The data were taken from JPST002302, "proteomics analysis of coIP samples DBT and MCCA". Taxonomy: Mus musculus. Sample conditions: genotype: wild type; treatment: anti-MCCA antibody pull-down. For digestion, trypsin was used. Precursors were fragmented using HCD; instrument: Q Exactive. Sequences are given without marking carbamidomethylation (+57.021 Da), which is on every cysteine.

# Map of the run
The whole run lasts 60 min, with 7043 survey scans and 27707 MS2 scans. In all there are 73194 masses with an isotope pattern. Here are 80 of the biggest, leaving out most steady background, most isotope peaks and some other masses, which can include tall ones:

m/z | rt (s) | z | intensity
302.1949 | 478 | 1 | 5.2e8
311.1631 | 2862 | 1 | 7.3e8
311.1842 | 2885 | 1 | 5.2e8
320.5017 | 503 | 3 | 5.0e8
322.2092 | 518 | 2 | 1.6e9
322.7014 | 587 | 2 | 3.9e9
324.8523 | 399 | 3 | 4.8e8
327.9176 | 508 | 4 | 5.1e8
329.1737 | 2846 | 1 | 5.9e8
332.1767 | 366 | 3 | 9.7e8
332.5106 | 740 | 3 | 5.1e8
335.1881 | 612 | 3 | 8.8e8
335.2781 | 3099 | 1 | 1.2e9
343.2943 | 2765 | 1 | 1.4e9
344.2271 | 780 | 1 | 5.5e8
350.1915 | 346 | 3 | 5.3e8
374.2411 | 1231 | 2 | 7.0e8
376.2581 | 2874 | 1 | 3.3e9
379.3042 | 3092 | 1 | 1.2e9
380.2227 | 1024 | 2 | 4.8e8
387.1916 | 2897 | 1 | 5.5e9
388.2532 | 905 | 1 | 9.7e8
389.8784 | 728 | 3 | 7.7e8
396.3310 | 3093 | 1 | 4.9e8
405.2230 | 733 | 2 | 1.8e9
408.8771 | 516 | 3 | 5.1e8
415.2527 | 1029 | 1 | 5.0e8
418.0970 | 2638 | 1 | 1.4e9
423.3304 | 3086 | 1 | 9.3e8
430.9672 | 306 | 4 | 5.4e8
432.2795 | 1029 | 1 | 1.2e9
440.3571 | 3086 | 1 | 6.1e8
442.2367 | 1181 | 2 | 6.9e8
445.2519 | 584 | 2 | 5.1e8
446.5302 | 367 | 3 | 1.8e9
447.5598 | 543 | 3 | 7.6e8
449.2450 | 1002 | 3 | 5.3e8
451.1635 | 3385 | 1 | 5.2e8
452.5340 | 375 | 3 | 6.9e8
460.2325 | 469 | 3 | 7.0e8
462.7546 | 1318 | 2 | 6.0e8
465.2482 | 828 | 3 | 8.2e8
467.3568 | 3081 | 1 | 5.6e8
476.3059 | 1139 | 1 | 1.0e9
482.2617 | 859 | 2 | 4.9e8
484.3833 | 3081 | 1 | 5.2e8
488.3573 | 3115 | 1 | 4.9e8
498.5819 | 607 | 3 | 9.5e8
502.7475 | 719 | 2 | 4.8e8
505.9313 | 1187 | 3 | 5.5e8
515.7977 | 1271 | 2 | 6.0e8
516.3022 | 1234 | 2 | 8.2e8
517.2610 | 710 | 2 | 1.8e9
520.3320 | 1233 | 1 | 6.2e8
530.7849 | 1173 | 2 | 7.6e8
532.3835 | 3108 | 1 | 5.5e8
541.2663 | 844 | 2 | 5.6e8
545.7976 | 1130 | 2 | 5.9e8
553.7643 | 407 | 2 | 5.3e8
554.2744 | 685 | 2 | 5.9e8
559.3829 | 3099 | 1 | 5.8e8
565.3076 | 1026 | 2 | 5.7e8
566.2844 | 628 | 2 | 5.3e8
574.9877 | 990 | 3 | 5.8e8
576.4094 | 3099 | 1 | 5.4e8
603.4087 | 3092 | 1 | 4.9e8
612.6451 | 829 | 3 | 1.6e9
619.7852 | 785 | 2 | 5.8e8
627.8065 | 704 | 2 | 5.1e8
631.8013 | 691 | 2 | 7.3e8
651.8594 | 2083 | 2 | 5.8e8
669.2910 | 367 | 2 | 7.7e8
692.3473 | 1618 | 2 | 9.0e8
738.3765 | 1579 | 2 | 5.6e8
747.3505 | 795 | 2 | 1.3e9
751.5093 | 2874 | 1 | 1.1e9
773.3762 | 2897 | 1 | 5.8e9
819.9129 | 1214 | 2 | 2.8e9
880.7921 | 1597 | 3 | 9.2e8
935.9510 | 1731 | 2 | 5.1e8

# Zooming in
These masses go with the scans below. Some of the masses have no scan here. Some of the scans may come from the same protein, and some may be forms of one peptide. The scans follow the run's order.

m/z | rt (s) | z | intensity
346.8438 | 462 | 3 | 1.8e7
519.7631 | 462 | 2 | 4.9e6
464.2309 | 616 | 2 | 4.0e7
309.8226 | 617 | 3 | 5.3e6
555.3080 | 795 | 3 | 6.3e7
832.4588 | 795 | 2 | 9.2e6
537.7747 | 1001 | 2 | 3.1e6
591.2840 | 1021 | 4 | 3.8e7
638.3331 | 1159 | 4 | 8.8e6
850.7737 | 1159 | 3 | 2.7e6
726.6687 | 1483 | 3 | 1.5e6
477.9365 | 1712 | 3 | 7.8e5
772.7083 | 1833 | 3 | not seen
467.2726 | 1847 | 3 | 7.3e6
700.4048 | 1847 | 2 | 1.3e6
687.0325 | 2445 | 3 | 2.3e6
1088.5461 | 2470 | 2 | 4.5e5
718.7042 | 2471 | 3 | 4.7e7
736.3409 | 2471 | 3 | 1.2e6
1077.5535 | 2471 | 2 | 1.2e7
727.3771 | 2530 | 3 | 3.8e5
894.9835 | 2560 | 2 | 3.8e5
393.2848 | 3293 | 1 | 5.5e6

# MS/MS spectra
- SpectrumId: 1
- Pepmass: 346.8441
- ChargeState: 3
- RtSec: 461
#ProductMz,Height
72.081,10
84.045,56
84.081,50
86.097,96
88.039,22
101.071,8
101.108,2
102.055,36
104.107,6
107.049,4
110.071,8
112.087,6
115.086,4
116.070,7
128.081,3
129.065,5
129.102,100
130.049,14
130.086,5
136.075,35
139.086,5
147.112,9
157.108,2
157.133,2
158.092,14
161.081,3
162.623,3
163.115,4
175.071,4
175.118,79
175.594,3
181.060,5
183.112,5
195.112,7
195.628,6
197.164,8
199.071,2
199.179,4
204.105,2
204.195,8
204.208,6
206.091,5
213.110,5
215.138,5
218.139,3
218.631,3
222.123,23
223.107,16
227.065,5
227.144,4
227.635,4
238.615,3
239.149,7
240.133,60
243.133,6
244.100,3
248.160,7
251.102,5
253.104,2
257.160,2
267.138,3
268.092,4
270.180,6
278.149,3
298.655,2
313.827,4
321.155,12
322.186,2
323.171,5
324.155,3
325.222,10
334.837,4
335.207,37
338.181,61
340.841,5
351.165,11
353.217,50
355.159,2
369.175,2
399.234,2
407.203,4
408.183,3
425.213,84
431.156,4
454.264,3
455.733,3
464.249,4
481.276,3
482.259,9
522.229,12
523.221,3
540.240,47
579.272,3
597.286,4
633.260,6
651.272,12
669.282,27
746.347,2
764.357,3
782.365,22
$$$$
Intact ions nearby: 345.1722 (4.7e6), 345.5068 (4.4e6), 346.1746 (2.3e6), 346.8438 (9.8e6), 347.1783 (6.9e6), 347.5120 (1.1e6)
Putative peptide: QKLEDSYR (0.99)
What each peak is:
84.045 imm E-H2O
84.081 imm K-NH3
86.097 imm L/I
88.039 imm D
101.071 a1
101.108 imm K
102.055 imm E
112.087 imm R-NH3
136.075 imm Y
157.108 y1-H2O
158.092 y1-NH3
161.081 y2-NH3++
175.118 y1
204.105 y3-H2O++
213.110 y3++
215.138 int LE-CO
223.107 int SY-CO
239.149 b2-H2O
240.133 b2-NH3
243.133 int LE
251.102 int SY
257.160 b2
298.655 b5-H2O++
321.155 y2-NH3
338.181 y2
340.841 parent-H2O+++
353.217 b3-NH3
407.203 y3-H2O
408.183 y3-NH3
425.213 y3
455.733 y7++
481.276 b4-H2O
482.259 b4-NH3
522.229 y4-H2O
540.240 y4
597.286 b5-NH3
651.272 y5-H2O
669.282 y5
764.357 y6-H2O
782.365 y6

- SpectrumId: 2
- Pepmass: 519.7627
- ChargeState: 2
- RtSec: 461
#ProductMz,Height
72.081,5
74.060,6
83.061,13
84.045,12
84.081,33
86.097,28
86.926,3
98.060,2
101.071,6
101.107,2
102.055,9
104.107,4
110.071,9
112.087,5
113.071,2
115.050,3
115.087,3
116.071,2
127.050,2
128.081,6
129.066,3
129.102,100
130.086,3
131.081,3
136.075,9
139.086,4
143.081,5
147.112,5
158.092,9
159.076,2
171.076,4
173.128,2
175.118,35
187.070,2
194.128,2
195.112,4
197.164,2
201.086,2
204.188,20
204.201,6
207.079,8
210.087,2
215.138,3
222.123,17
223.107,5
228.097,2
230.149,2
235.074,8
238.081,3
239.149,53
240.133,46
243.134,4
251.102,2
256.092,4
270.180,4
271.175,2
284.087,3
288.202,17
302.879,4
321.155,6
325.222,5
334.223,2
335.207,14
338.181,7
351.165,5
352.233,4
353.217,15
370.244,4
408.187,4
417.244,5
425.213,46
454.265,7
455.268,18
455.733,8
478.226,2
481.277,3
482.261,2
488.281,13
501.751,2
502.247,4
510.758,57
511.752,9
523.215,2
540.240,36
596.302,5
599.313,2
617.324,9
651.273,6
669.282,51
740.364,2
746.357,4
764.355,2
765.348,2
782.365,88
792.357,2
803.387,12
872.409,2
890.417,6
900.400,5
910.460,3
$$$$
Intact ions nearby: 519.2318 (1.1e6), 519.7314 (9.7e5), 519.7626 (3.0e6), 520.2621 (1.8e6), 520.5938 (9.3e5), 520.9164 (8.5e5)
The same neutral mass as scan 1, at another charge and at about the same time. Shared peaks include that scan's y1, y2, y3, y4, y5, y6 and y7++.
Putative peptide: QKLEDSYR (0.99)
What each peak is:
84.045 imm E-H2O
84.081 imm K-NH3
86.097 imm L/I
101.071 a1
101.107 imm K
102.055 imm E
112.087 imm R-NH3
136.075 imm Y
158.092 y1-NH3
175.118 y1
215.138 int LE-CO
223.107 int SY-CO
239.149 b2-H2O
240.133 b2-NH3
243.134 int LE
251.102 int SY
321.155 y2-NH3
338.181 y2
352.233 b3-H2O
353.217 b3-NH3
370.244 b3
408.187 y3-NH3
425.213 y3
455.733 y7++
481.277 b4-H2O
482.261 b4-NH3
510.758 parent-H2O++
523.215 y4-NH3
540.240 y4
596.302 b5-H2O
651.273 y5-H2O
669.282 y5
764.355 y6-H2O
782.365 y6
910.460 y7

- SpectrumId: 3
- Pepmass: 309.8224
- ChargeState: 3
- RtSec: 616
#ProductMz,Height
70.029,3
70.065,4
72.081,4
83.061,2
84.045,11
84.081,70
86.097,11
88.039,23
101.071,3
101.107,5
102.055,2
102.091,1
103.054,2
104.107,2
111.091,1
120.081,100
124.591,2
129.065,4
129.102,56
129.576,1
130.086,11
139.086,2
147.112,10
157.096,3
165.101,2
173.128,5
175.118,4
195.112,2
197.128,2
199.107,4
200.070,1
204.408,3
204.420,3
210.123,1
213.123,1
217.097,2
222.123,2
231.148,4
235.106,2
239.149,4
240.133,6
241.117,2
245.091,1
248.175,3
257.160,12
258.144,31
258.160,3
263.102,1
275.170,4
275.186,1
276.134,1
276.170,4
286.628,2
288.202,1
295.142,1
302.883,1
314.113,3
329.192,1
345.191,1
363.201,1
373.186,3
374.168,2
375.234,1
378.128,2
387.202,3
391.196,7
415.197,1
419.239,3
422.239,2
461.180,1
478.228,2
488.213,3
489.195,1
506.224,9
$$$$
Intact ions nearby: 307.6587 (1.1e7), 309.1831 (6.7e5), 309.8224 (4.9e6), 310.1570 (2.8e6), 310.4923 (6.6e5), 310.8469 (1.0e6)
Putative peptide: KFDDFQK (0.99)
What each peak is:
84.045 imm Q-NH3
84.081 imm K-NH3
88.039 imm D
101.071 imm Q
101.107 a1
120.081 imm F
129.102 y1-H2O
129.576 y2-NH3++
130.086 y1-NH3
147.112 y1
235.106 int FD-CO
248.175 a2
257.160 y2-H2O
258.144 y2-NH3
258.160 b2-H2O
263.102 int FD
275.170 y2
276.134 int FQ
276.170 b2
363.201 a3
373.186 b3-H2O
374.168 b3-NH3
378.128 int FDD
391.196 b3
422.239 y3
478.228 a4
488.213 b4-H2O
489.195 b4-NH3
506.224 b4

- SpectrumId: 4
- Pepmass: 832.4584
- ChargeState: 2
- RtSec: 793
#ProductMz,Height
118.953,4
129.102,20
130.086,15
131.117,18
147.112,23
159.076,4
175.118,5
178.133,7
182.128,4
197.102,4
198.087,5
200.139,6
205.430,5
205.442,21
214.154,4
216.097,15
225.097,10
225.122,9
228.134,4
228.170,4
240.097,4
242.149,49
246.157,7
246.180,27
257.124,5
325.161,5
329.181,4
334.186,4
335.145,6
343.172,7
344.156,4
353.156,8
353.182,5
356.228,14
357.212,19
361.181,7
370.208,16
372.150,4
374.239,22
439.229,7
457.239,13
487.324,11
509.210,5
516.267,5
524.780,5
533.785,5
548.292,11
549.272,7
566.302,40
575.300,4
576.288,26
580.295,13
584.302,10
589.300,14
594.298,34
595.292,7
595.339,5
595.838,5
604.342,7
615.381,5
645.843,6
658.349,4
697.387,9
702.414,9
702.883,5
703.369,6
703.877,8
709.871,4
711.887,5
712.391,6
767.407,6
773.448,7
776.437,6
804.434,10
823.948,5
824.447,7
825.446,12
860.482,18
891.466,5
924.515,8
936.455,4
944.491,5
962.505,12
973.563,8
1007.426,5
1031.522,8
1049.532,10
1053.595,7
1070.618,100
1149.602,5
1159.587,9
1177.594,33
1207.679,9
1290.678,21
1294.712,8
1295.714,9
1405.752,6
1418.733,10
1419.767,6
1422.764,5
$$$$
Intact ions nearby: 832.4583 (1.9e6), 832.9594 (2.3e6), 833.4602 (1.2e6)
Putative peptide: LQQSHPLSASQIQVK (0.99)
What each peak is:
129.102 y1-H2O
130.086 y1-NH3
147.112 y1
159.076 int SA
197.102 int SH-CO
198.087 int QS-H2O
200.139 int QV-CO
214.154 a2
216.097 int QS
225.097 int SH
225.122 b2-NH3
228.134 int QV
228.170 y2-H2O
242.149 b2
246.180 y2
257.124 int QQ
329.181 int SQI
335.145 int QSH-H2O
344.156 int QQS
353.156 int QSH
353.182 b3-NH3
356.228 y3-H2O
357.212 y3-NH3
370.208 b3
374.239 y3
439.229 b4-H2O
457.239 b4
487.324 y4
516.267 b10-H2O++
566.302 a5
576.288 b5-H2O
580.295 b11-H2O++
584.302 int PLSASQ
589.300 b11++
594.298 b5
595.339 y11-H2O++
595.838 y11-H2O++ isotope
604.342 y11++
615.381 y5
645.843 b12++
702.414 y6
702.883 y13-H2O++
703.369 y13-NH3++
709.871 b13++
711.887 y13++
712.391 y13++ isotope
767.407 y14-NH3++
773.448 y7
776.437 a7
804.434 b7
823.948 parent-NH3++
824.447 parent-NH3++ isotope
860.482 y8
891.466 b8
944.491 b9-H2O
962.505 b9
973.563 y9
1031.522 b10-H2O
1049.532 b10
1053.595 y10-NH3
1070.618 y10
1149.602 a11
1159.587 b11-H2O
1177.594 b11
1207.679 y11
1290.678 b12
1294.712 y12
1295.714 y12 isotope
1405.752 y13-NH3
1418.733 b13
1422.764 y13

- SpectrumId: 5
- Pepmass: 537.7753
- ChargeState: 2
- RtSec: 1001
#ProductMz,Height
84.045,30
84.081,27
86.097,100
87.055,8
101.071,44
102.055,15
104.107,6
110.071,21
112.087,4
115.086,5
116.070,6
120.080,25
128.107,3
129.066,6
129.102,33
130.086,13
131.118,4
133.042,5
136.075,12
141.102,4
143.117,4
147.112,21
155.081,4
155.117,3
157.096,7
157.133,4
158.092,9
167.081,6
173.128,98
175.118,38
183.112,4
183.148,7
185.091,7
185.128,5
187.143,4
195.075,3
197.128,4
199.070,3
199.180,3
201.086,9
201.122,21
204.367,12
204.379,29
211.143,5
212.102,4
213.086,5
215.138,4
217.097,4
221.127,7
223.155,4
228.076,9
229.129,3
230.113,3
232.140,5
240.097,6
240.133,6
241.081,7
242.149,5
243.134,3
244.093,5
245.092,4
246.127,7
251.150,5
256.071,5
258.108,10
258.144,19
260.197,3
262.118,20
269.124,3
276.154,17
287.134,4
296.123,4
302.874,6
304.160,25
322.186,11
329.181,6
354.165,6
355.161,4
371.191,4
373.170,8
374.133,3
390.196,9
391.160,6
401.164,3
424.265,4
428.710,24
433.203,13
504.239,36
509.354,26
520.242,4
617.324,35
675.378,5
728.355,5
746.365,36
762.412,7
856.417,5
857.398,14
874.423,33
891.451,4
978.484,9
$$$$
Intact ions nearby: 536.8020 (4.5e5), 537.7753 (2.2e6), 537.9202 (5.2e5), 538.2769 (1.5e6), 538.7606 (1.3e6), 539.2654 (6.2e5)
Putative peptide: SLQQ[Deamidated]LAEER (0.99)
What each peak is:
84.045 imm E-H2O
86.097 imm L/I
101.071 imm Q
102.055 imm E
112.087 imm R-NH3
157.133 int LA-CO
158.092 y1-NH3
173.128 a2
175.118 y1
183.112 b2-H2O
185.128 int LA
201.086 int AE
201.122 b2
215.138 int Q[Deamidated]L-CO
230.113 int QQ[Deamidated]-CO
242.149 int LQ
243.134 int Q[Deamidated]L
258.108 int QQ[Deamidated]
287.134 y2-NH3
304.160 y2
329.181 b3
371.191 int LQQ[Deamidated]
428.710 y7-H2O++
433.203 y3
504.239 y4
617.324 y5
728.355 y6-H2O
746.365 y6
856.417 y7-H2O
857.398 y7-NH3
874.423 y7

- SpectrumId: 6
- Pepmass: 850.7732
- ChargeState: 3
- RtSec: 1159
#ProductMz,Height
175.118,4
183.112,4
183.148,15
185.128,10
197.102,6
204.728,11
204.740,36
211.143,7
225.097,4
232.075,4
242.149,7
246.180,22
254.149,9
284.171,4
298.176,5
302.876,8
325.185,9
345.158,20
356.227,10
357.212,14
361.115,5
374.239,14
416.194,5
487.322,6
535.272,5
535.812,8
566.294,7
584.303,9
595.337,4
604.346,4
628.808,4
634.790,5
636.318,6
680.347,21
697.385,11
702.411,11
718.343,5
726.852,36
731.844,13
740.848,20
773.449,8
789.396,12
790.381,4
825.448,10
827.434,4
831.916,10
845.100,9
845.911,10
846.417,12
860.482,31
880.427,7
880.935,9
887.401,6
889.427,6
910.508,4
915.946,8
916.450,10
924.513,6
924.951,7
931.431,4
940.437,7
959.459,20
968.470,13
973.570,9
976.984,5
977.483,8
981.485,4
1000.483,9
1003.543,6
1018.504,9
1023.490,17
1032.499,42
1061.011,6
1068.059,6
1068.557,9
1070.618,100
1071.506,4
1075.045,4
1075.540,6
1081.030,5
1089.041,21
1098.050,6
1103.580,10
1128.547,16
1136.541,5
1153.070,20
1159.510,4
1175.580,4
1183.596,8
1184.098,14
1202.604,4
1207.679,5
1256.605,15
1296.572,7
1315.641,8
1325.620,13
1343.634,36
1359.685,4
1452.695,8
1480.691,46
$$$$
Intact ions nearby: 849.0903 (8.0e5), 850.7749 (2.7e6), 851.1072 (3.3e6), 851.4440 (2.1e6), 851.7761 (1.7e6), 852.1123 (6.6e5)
Against scan 4, this peptide measures about 886.40 Da heavier. Recurring here: that scan's y4, y6, y7, y8, y9, y10, y11 and y11++. Moved by the same mass, divided by the ion's charge: that scan's b2 to 1128.547 (b10 here), b3 to 1256.605 (b11 here), b4 to 1343.634 (b12 here), b5 to 1480.691 (b13 here), b11++ to 1032.499 (b19++ here).
Putative peptide: ALCAEADRLQQSHPLSASQIQVK (0.99)
What each peak is:
183.148 int PL-CO
185.128 b2
197.102 int SH-CO
211.143 int PL
225.097 int SH
232.075 int CA
242.149 int LQ
246.180 y2
298.176 int PLS
345.158 b3
356.227 y3-H2O
357.212 y3-NH3
361.115 int CAE
374.239 y3
416.194 b4
487.322 y4
535.812 y10++
584.303 int PLSASQ
595.337 y11-H2O++
604.346 y11++
628.808 b11++
702.411 y6
731.844 b13-H2O++
740.848 b13++
773.449 y7
789.396 y21+++
845.100 parent-NH3+++
845.911 b15++
846.417 b15++ isotope
860.482 y8
880.427 b16-H2O++
880.935 b16-H2O++ isotope
887.401 b8
889.427 b16++
910.508 y16++
915.946 b17-H2O++
916.450 b17-H2O++ isotope
924.951 b17++
959.459 b18-H2O++
968.470 b18++
973.570 y9
1000.483 b9
1003.543 y18++
1023.490 b19-H2O++
1032.499 b19++
1068.059 y19++
1068.557 y19++ isotope
1070.618 y10
1089.041 b20++
1103.580 y20++
1128.547 b10
1153.070 b21++
1183.596 y21++
1184.098 y21++ isotope
1202.604 b22++
1207.679 y11
1256.605 b11
1315.641 a12
1325.620 b12-H2O
1343.634 b12
1452.695 a13
1480.691 b13

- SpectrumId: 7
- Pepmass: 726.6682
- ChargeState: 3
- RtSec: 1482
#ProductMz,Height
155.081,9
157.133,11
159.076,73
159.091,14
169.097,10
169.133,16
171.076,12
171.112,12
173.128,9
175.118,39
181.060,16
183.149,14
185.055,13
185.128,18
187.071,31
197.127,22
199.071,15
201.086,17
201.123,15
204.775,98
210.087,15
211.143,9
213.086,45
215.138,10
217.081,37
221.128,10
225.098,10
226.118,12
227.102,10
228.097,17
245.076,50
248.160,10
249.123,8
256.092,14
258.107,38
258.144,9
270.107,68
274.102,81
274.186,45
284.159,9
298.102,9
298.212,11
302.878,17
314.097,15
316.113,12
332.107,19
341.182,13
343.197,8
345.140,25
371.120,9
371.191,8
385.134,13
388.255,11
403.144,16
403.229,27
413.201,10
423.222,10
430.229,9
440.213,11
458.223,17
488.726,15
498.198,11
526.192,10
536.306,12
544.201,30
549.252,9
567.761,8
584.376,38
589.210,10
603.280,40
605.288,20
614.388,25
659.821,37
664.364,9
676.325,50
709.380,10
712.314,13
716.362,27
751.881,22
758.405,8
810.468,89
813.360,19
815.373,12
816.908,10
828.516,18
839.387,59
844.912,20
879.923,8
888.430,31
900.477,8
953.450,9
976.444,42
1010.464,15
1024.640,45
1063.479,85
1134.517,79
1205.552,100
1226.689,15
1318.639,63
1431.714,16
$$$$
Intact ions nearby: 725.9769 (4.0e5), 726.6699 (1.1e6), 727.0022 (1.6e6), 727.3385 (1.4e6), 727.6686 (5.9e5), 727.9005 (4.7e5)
Putative peptide: SADESGQ[Deamidated]ALLAASHYASDEVR (0.98)
What each peak is:
157.133 int AL-CO
159.076 b2
175.118 y1
185.128 int AL
187.071 int AD
199.071 int ES-H2O
201.086 int Q[Deamidated]A
217.081 int ES
225.098 int SH
245.076 int DE
256.092 b3-H2O
258.107 int GQ[Deamidated]A
274.102 b3
274.186 y2
298.102 int ADE-H2O
298.212 int ALL
314.097 int DES-H2O
316.113 int ADE
332.107 int DES
343.197 int LAAS
345.140 int SGQ[Deamidated]A
371.191 int GQ[Deamidated]AL
385.134 b4-H2O
403.144 b4
403.229 y3
488.726 y8++
567.761 y10++
603.280 y11++
605.288 y5
659.821 y12++
676.325 y6
716.362 y13++
751.881 y14++
839.387 y7
844.912 y16++
879.923 y17-NH3++
888.430 y17++
976.444 y8
1010.464 y19++
1063.479 y9
1134.517 y10
1205.552 y11
1318.639 y12
1431.714 y13

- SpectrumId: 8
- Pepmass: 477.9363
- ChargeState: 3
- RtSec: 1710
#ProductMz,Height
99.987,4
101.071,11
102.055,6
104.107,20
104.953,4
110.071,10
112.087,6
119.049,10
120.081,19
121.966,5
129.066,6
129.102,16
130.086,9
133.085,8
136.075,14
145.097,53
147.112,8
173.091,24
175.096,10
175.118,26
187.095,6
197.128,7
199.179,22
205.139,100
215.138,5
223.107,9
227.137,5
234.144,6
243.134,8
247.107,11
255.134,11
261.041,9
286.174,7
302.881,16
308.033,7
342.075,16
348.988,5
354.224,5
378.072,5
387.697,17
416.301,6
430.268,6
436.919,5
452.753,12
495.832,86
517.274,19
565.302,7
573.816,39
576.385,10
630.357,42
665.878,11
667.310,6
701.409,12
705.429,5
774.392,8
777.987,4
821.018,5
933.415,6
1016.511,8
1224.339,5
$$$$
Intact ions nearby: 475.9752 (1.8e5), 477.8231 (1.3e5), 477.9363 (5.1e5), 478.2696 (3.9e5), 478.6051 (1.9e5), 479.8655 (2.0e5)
Putative peptide: TALLELW[Dioxidation]ELRR (0.85)
What each peak is:
102.055 imm E
112.087 imm R-NH3
145.097 a2
173.091 b2
175.118 y1
286.174 b3
387.697 y5-NH3++
452.753 y6++
517.274 y7++
565.302 y8-NH3++
573.816 y8++
630.357 y9++
665.878 y10++
774.392 y5-NH3
1016.511 y7-NH3

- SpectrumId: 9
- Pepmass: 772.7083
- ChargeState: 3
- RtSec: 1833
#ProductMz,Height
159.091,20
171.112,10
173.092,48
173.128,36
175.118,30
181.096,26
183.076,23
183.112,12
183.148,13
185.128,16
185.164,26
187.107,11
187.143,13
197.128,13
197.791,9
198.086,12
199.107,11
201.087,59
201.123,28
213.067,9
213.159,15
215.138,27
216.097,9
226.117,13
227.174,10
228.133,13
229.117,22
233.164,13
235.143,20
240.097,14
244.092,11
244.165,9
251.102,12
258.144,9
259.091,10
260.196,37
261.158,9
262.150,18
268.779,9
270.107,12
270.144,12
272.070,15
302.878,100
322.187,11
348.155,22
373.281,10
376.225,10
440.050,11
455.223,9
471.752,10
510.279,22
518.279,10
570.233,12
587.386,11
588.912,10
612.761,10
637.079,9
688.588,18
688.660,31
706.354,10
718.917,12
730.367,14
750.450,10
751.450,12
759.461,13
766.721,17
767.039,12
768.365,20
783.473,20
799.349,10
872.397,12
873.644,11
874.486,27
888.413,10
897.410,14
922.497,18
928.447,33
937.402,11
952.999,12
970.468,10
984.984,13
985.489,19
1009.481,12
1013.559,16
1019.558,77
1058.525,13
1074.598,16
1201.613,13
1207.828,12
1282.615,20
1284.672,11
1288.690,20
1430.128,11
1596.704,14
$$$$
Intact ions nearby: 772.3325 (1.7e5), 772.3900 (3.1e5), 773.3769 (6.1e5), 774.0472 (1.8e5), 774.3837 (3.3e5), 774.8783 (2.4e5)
Putative peptide: EAFLNTEDKGDSLDSVEALIK with a sodium ion in place of a proton (+21.982 Da) (unlocalised) (0.40)
What each peak is:
173.092 a2
183.076 b2-H2O
187.143 y3++
201.087 b2
260.196 y2
348.155 b3
373.281 y3
612.761 b11-H2O++
759.461 y7
767.039 parent-NH3+++
874.486 y8
928.447 y17++
984.984 y18++
985.489 y18++ isotope
1058.525 y19++
1074.598 y10

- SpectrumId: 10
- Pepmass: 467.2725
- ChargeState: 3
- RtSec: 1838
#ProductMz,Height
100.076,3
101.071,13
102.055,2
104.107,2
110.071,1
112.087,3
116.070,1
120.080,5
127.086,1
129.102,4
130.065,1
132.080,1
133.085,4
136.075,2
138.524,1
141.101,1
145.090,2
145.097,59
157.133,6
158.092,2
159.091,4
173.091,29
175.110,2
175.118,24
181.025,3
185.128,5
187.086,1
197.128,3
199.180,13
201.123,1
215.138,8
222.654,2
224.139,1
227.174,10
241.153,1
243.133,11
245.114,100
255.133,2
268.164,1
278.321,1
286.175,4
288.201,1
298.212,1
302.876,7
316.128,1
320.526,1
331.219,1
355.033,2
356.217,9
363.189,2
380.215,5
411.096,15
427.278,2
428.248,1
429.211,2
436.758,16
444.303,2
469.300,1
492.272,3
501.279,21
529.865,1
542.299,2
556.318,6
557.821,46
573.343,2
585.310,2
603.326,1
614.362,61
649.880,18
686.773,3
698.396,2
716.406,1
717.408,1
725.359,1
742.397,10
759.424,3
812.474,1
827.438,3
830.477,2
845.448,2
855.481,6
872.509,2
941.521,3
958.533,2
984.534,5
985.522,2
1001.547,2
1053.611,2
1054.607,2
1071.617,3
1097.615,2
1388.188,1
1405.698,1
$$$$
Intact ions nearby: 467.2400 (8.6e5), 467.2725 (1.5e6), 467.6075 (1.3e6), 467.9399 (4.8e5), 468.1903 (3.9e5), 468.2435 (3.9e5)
Against scan 8, the neutral mass is about 31.99 Da lighter. Shared peaks include that scan's b2, b3 and y1. Shifted by that mass, divided by the ion's charge: that scan's y6++ to 436.758, y7++ to 501.279, y8++ to 557.821, y9++ to 614.362, y10++ to 649.880.
Putative peptide: TALLELWELRR (0.99)
What each peak is:
102.055 imm E
112.087 imm R-NH3
145.097 a2
157.133 int AL-CO
158.092 y1-NH3
159.091 imm W
173.091 b2
175.118 y1
185.128 int AL
199.180 int LL-CO
215.138 int LE-CO
222.654 y3++
227.174 int LL
243.133 int LE
268.164 b3-H2O
286.175 b3
298.212 int ALL
316.128 int WE
331.219 y2
356.217 int LLE
380.215 y5++
427.278 y3-NH3
428.248 y6-NH3++
429.211 int ELW
436.758 y6++
444.303 y3
469.300 int LLEL
492.272 y7-H2O++
501.279 y7++
542.299 int LELW
556.318 y4-NH3
557.821 y8++
573.343 y4
585.310 int WELR
614.362 y9++
649.880 y10++
742.397 y5-NH3
759.424 y5
855.481 y6-NH3
872.509 y6
1001.547 y7
1097.615 y8-NH3

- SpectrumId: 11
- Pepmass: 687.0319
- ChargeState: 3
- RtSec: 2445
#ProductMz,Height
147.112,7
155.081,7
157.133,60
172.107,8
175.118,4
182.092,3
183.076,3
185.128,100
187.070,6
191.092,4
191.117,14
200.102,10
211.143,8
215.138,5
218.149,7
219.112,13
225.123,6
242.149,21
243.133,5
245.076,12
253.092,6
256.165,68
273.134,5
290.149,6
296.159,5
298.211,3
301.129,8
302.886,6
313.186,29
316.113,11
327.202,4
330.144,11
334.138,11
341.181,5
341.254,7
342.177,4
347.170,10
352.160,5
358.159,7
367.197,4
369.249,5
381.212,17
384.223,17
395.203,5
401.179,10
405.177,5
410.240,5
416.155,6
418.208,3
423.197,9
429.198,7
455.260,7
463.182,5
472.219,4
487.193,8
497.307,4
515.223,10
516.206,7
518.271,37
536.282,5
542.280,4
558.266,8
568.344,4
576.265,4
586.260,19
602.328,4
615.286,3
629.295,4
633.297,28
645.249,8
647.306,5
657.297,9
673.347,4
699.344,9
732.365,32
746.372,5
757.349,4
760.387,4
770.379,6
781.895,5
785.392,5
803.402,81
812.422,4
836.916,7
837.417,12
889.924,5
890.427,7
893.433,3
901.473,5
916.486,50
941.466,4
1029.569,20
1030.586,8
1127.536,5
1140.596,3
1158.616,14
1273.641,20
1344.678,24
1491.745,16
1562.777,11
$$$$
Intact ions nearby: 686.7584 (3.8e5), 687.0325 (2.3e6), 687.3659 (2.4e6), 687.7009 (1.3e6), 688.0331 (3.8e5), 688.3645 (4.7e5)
Putative peptide: IAALQAFADQ[Deamidated]LIAVDHYAK (0.99)
What each peak is:
147.112 y1
157.133 a2
172.107 int QA-CO
185.128 b2
187.070 int AD
191.117 int AF-CO
200.102 int QA
215.138 int Q[Deamidated]L-CO
218.149 y2
219.112 int AF
242.149 int LQ
243.133 int Q[Deamidated]L
245.076 int DQ[Deamidated]
253.092 int DH
256.165 b3
273.134 int HY-CO
290.149 int AFA
298.211 int LIA
301.129 int HY
313.186 int ALQ
316.113 int ADQ[Deamidated]
334.138 int FAD
341.254 a4
347.170 int QAF
352.160 int VDH
358.159 int DQ[Deamidated]L
369.249 b4
381.212 y3
384.223 int AALQ
405.177 int AFAD
416.155 int DHY
418.208 int QAFA
423.197 int AVDH
429.198 int ADQ[Deamidated]L
463.182 int FADQ[Deamidated]
487.193 int DHYA
497.307 b5
515.223 int VDHY
518.271 y4
568.344 b6
615.286 y5-H2O
633.297 y5
732.365 y6
746.372 y13++
781.895 y14++
785.392 y7-H2O
803.402 y7
836.916 y15-H2O++
837.417 y15-NH3++
901.473 b9
916.486 y8
1029.569 y9
1140.596 y10-H2O
1158.616 y10
1273.641 y11
1344.678 y12
1491.745 y13
1562.777 y14

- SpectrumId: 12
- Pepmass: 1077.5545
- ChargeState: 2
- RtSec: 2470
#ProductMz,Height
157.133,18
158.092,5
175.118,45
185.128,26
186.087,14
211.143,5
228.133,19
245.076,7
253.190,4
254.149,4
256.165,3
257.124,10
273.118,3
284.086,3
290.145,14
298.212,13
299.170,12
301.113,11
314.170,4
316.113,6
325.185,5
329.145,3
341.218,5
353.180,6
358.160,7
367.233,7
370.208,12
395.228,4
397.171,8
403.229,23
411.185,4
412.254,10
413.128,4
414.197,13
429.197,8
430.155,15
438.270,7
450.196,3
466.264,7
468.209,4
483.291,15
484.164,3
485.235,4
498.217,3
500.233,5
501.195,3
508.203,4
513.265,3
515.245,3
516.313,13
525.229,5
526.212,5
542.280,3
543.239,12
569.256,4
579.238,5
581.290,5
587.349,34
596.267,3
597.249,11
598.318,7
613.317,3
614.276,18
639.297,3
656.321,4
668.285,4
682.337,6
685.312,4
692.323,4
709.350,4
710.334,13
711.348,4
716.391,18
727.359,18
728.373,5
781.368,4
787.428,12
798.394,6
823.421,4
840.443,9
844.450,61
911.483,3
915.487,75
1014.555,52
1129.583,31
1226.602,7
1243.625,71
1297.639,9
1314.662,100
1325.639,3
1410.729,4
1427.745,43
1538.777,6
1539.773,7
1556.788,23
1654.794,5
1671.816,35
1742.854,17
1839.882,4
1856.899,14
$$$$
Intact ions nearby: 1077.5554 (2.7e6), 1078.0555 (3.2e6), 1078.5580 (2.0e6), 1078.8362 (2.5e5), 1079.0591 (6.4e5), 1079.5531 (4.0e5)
Putative peptide: ALINADELANDVAGAEALLDR (0.99)
What each peak is:
157.133 a2
158.092 y1-NH3
175.118 y1
185.128 b2
186.087 int NA
228.133 int IN
245.076 int DE
273.118 y2-NH3
290.145 y2
298.212 b3
299.170 int INA
301.113 int NAD
314.170 int ELA
316.113 int ADE
329.145 int NDV
341.218 int LIN
358.160 int DEL
395.228 b4-NH3
403.229 y3
412.254 b4
414.197 int INAD
429.197 int ADEL
430.155 int NADE
466.264 b5-NH3
483.291 b5
516.313 y4
581.290 b6-NH3
587.349 y5
598.318 b6
613.317 y12-H2O++
709.350 b7-H2O
710.334 b7-NH3
716.391 y6
727.359 b7
787.428 y7
823.421 b8-NH3
840.443 b8
844.450 y8
911.483 b9
915.487 y9
1014.555 y10
1129.583 y11
1226.602 y12-NH3
1243.625 y12
1297.639 y13-NH3
1314.662 y13
1410.729 y14-NH3
1427.745 y14
1538.777 y15-H2O
1539.773 y15-NH3
1556.788 y15
1654.794 y16-NH3
1671.816 y16
1742.854 y17
1839.882 y18-NH3
1856.899 y18

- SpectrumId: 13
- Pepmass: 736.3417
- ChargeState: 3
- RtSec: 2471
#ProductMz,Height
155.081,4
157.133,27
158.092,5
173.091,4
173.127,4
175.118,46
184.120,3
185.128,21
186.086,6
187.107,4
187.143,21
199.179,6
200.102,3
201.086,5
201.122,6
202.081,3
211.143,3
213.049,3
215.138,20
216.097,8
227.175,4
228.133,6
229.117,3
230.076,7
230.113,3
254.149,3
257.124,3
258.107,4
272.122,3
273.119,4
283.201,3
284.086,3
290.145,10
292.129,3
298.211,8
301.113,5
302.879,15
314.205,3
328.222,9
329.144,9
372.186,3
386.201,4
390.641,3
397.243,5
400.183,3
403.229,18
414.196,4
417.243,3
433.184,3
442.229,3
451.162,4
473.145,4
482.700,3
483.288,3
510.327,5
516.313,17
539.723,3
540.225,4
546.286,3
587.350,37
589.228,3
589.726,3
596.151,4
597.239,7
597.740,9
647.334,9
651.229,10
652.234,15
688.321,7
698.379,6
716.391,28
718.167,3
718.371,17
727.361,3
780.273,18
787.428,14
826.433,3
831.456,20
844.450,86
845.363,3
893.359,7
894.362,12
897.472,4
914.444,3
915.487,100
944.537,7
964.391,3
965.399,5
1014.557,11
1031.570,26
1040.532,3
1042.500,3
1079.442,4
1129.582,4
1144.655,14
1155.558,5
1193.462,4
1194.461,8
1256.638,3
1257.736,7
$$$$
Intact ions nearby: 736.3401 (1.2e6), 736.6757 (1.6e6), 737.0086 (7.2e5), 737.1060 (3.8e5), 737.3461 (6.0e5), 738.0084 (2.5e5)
Relative to scan 12, this peptide measures about 52.91 Da heavier. Recurring here: scan 12's y4, y5, y6, y7, y8, y9, y10 and y11. Moved by the same mass: scan 12's b6 to 651.229, b7 to 780.273, b8 to 893.359, b9 to 964.391.
Putative peptide: ALINADELANDVAGAEALLDR plus an iron(III) ion in place of three protons (+52.911 Da), site not determined (0.90)
What each peak is:
157.133 a2
158.092 y1-NH3
173.091 int AE-CO
175.118 y1
185.128 b2
186.086 int NA
199.179 int LI-CO
200.102 int AGA
201.086 int AE
201.122 int LD-CO
202.081 int ND-CO
227.175 int LI
228.133 int IN
229.117 int LD
230.076 int ND
258.107 int GAE
272.122 int AEA
273.119 y2-NH3
290.145 y2
298.211 b3
301.113 int AND
329.144 int NDV
386.201 y3-NH3
400.183 int ANDV
403.229 y3
414.196 int LAND
483.288 b5
516.313 y4
587.350 y5
651.229 b6
698.379 y6-H2O
716.391 y6
780.273 b7
787.428 y7
826.433 y8-H2O
844.450 y8
893.359 b8
897.472 y9-H2O
915.487 y9
964.391 b9
1014.557 y10
1129.582 y11
1193.462 b11

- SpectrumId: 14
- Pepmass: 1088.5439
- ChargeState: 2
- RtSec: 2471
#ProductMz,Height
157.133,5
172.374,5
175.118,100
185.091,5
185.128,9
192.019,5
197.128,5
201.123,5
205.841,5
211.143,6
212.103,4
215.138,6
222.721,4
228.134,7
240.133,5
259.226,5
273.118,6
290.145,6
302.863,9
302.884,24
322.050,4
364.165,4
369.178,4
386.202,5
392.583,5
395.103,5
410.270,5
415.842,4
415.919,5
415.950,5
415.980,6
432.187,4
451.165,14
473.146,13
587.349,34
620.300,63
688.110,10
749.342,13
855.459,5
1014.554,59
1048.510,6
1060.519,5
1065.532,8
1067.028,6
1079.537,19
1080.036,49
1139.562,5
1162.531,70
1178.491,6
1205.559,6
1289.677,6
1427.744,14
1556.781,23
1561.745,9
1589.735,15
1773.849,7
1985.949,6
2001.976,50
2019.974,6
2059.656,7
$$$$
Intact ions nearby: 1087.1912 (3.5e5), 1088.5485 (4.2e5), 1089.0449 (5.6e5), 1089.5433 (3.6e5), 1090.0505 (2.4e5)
Putative peptide: ALINADELANDVAGAEALLDR with a sodium ion in place of a proton (+21.982 Da); the site is not settled (0.40)
What each peak is:
157.133 a2
175.118 y1
185.128 b2
228.134 int IN
273.118 y2-NH3
290.145 y2
386.202 y3-NH3
587.349 y5
620.300 b6
749.342 b7
1014.554 y10
1079.537 parent-H2O++
1080.036 parent-NH3++
1162.531 b11
1427.744 y14
1556.781 y15
1561.745 a16
1589.735 b16
1773.849 b18
2001.976 b20

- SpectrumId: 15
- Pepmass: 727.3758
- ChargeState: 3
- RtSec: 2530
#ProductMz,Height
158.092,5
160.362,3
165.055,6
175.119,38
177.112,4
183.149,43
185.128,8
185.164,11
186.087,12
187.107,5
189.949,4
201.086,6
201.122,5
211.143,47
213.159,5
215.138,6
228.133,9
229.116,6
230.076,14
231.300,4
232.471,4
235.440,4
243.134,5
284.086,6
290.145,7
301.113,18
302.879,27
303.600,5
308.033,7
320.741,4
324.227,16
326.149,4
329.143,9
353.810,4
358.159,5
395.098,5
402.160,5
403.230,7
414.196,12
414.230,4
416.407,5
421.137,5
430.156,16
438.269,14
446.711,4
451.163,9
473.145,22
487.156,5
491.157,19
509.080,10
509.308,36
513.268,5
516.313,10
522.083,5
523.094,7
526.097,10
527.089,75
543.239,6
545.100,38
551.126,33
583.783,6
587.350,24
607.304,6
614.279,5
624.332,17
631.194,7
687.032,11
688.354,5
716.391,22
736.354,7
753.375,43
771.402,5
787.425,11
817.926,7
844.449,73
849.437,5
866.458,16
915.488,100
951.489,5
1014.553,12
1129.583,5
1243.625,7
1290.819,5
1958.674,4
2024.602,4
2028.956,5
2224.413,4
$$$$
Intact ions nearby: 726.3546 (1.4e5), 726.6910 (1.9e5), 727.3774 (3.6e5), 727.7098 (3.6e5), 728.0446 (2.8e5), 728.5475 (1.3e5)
Compared with scan 12, this peptide measures about 26.01 Da heavier. Recurring here: that scan's y5, y6, y7, y8, y9, y10, y11 and y12. Shifted by that mass: scan 12's b2 to 211.143, b3 to 324.227, b4 to 438.269, b5 to 509.308, b6 to 624.332.
Putative peptide: [Delta:H(2)C(2)]-ALINADELANDVAGAEALLDR (0.90)
What each peak is:
158.092 y1-NH3
175.119 y1
183.149 a2
185.128 int LA
186.087 int NA
201.086 int AE
201.122 int LD-CO
211.143 b2
215.138 int EL-CO
228.133 int IN
229.116 int LD
230.076 int ND
243.134 int EL
290.145 y2
301.113 int NAD
324.227 b3
329.143 int NDV
358.159 int DEL
403.230 y3
414.196 int INAD
430.156 int NADE
438.269 b4
509.308 b5
516.313 y4
587.350 y5
607.304 b6-NH3
624.332 b6
716.391 y6
736.354 b7-NH3
753.375 b7
787.425 y7
844.449 y8
849.437 b8-NH3
866.458 b8
915.488 y9
1014.553 y10
1129.583 y11
1243.625 y12

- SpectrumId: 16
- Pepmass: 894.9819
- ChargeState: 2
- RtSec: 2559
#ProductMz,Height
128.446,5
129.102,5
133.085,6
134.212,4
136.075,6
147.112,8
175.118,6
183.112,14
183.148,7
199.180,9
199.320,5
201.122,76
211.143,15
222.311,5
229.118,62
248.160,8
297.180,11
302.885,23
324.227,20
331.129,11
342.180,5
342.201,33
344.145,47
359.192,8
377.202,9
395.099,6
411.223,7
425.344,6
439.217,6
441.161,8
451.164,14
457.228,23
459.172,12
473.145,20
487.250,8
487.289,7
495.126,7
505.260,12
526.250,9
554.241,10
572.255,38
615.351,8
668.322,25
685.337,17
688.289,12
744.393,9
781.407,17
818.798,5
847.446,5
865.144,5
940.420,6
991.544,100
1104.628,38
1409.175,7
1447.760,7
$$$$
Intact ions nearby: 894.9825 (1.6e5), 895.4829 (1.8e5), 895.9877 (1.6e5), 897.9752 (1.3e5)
Putative peptide: DLLDDILPLLYQETK (0.99)
What each peak is:
129.102 y1-H2O
136.075 imm Y
147.112 y1
183.148 int LP-CO
201.122 a2
211.143 int LP
229.118 b2
248.160 y2
324.227 int ILP
342.201 b3
344.145 int LDD
359.192 y3-H2O
377.202 y3
439.217 b4-H2O
457.228 b4
487.250 y4-H2O
487.289 int PLLY
505.260 y4
554.241 b5-H2O
572.255 b5
615.351 int PLLYQ
668.322 y5
685.337 b6
744.393 int PLLYQE
781.407 y6
991.544 y8
1104.628 y9
1447.760 y12

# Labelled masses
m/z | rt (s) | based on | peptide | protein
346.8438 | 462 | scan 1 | QKLEDSYR | Sptan1
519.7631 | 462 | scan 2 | QKLEDSYR | Sptan1
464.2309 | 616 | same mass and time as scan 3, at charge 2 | KFDDFQK | Sptan1
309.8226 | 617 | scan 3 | KFDDFQK | Sptan1
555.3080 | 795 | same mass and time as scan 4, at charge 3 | LQQSHPLSASQIQVK | Sptan1
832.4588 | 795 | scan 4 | LQQSHPLSASQIQVK | Sptan1
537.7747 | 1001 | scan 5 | SLQQ[Deamidated]LAEER | Sptan1
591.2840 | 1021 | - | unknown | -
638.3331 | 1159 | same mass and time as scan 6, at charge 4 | ALCAEADRLQQSHPLSASQIQVK | Sptan1
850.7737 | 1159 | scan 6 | ALCAEADRLQQSHPLSASQIQVK | Sptan1
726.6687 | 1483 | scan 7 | SADESGQ[Deamidated]ALLAASHYASDEVR | Sptan1
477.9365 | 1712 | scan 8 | TALLELW[Dioxidation]ELRR | Sptan1
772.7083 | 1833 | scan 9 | EAFLNTEDKGDSLDSVEALIK + a sodium ion in place of a proton (+21.982 Da) (site open) (only a guess) | Sptan1, if the peptide is right
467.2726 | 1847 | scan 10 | TALLELWELRR | Sptan1
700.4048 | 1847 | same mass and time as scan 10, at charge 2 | TALLELWELRR | Sptan1
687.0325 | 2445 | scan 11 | IAALQAFADQ[Deamidated]LIAVDHYAK | Sptan1
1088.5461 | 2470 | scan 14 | ALINADELANDVAGAEALLDR with a sodium ion in place of a proton (+21.982 Da) (unlocalised) (only a guess) | Sptan1, if the peptide is right
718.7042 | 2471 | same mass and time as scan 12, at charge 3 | ALINADELANDVAGAEALLDR | Sptan1
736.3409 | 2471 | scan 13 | ALINADELANDVAGAEALLDR and an iron(III) ion in place of three protons (+52.911 Da), position not fixed by the fragments | Sptan1
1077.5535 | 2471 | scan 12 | ALINADELANDVAGAEALLDR | Sptan1
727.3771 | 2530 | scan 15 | [Delta:H(2)C(2)]-ALINADELANDVAGAEALLDR | Sptan1
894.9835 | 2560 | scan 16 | DLLDDILPLLYQETK | Cand2
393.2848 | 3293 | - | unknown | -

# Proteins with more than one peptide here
- Scans 1, 2, 3, 4, 5, 6, 7, 8, 10, 11, 12, 13 and 15: 9 peptides of Spectrin alpha chain, non-erythrocytic 1 (Sptan1, P16546). These scans cover residues 38-45, 313-335, 382-402, 419-439, 450-460, 1132-1138, 1217-1225 and 1501-1519 of its 2472 residues. Scans 9 and 14 may belong here too.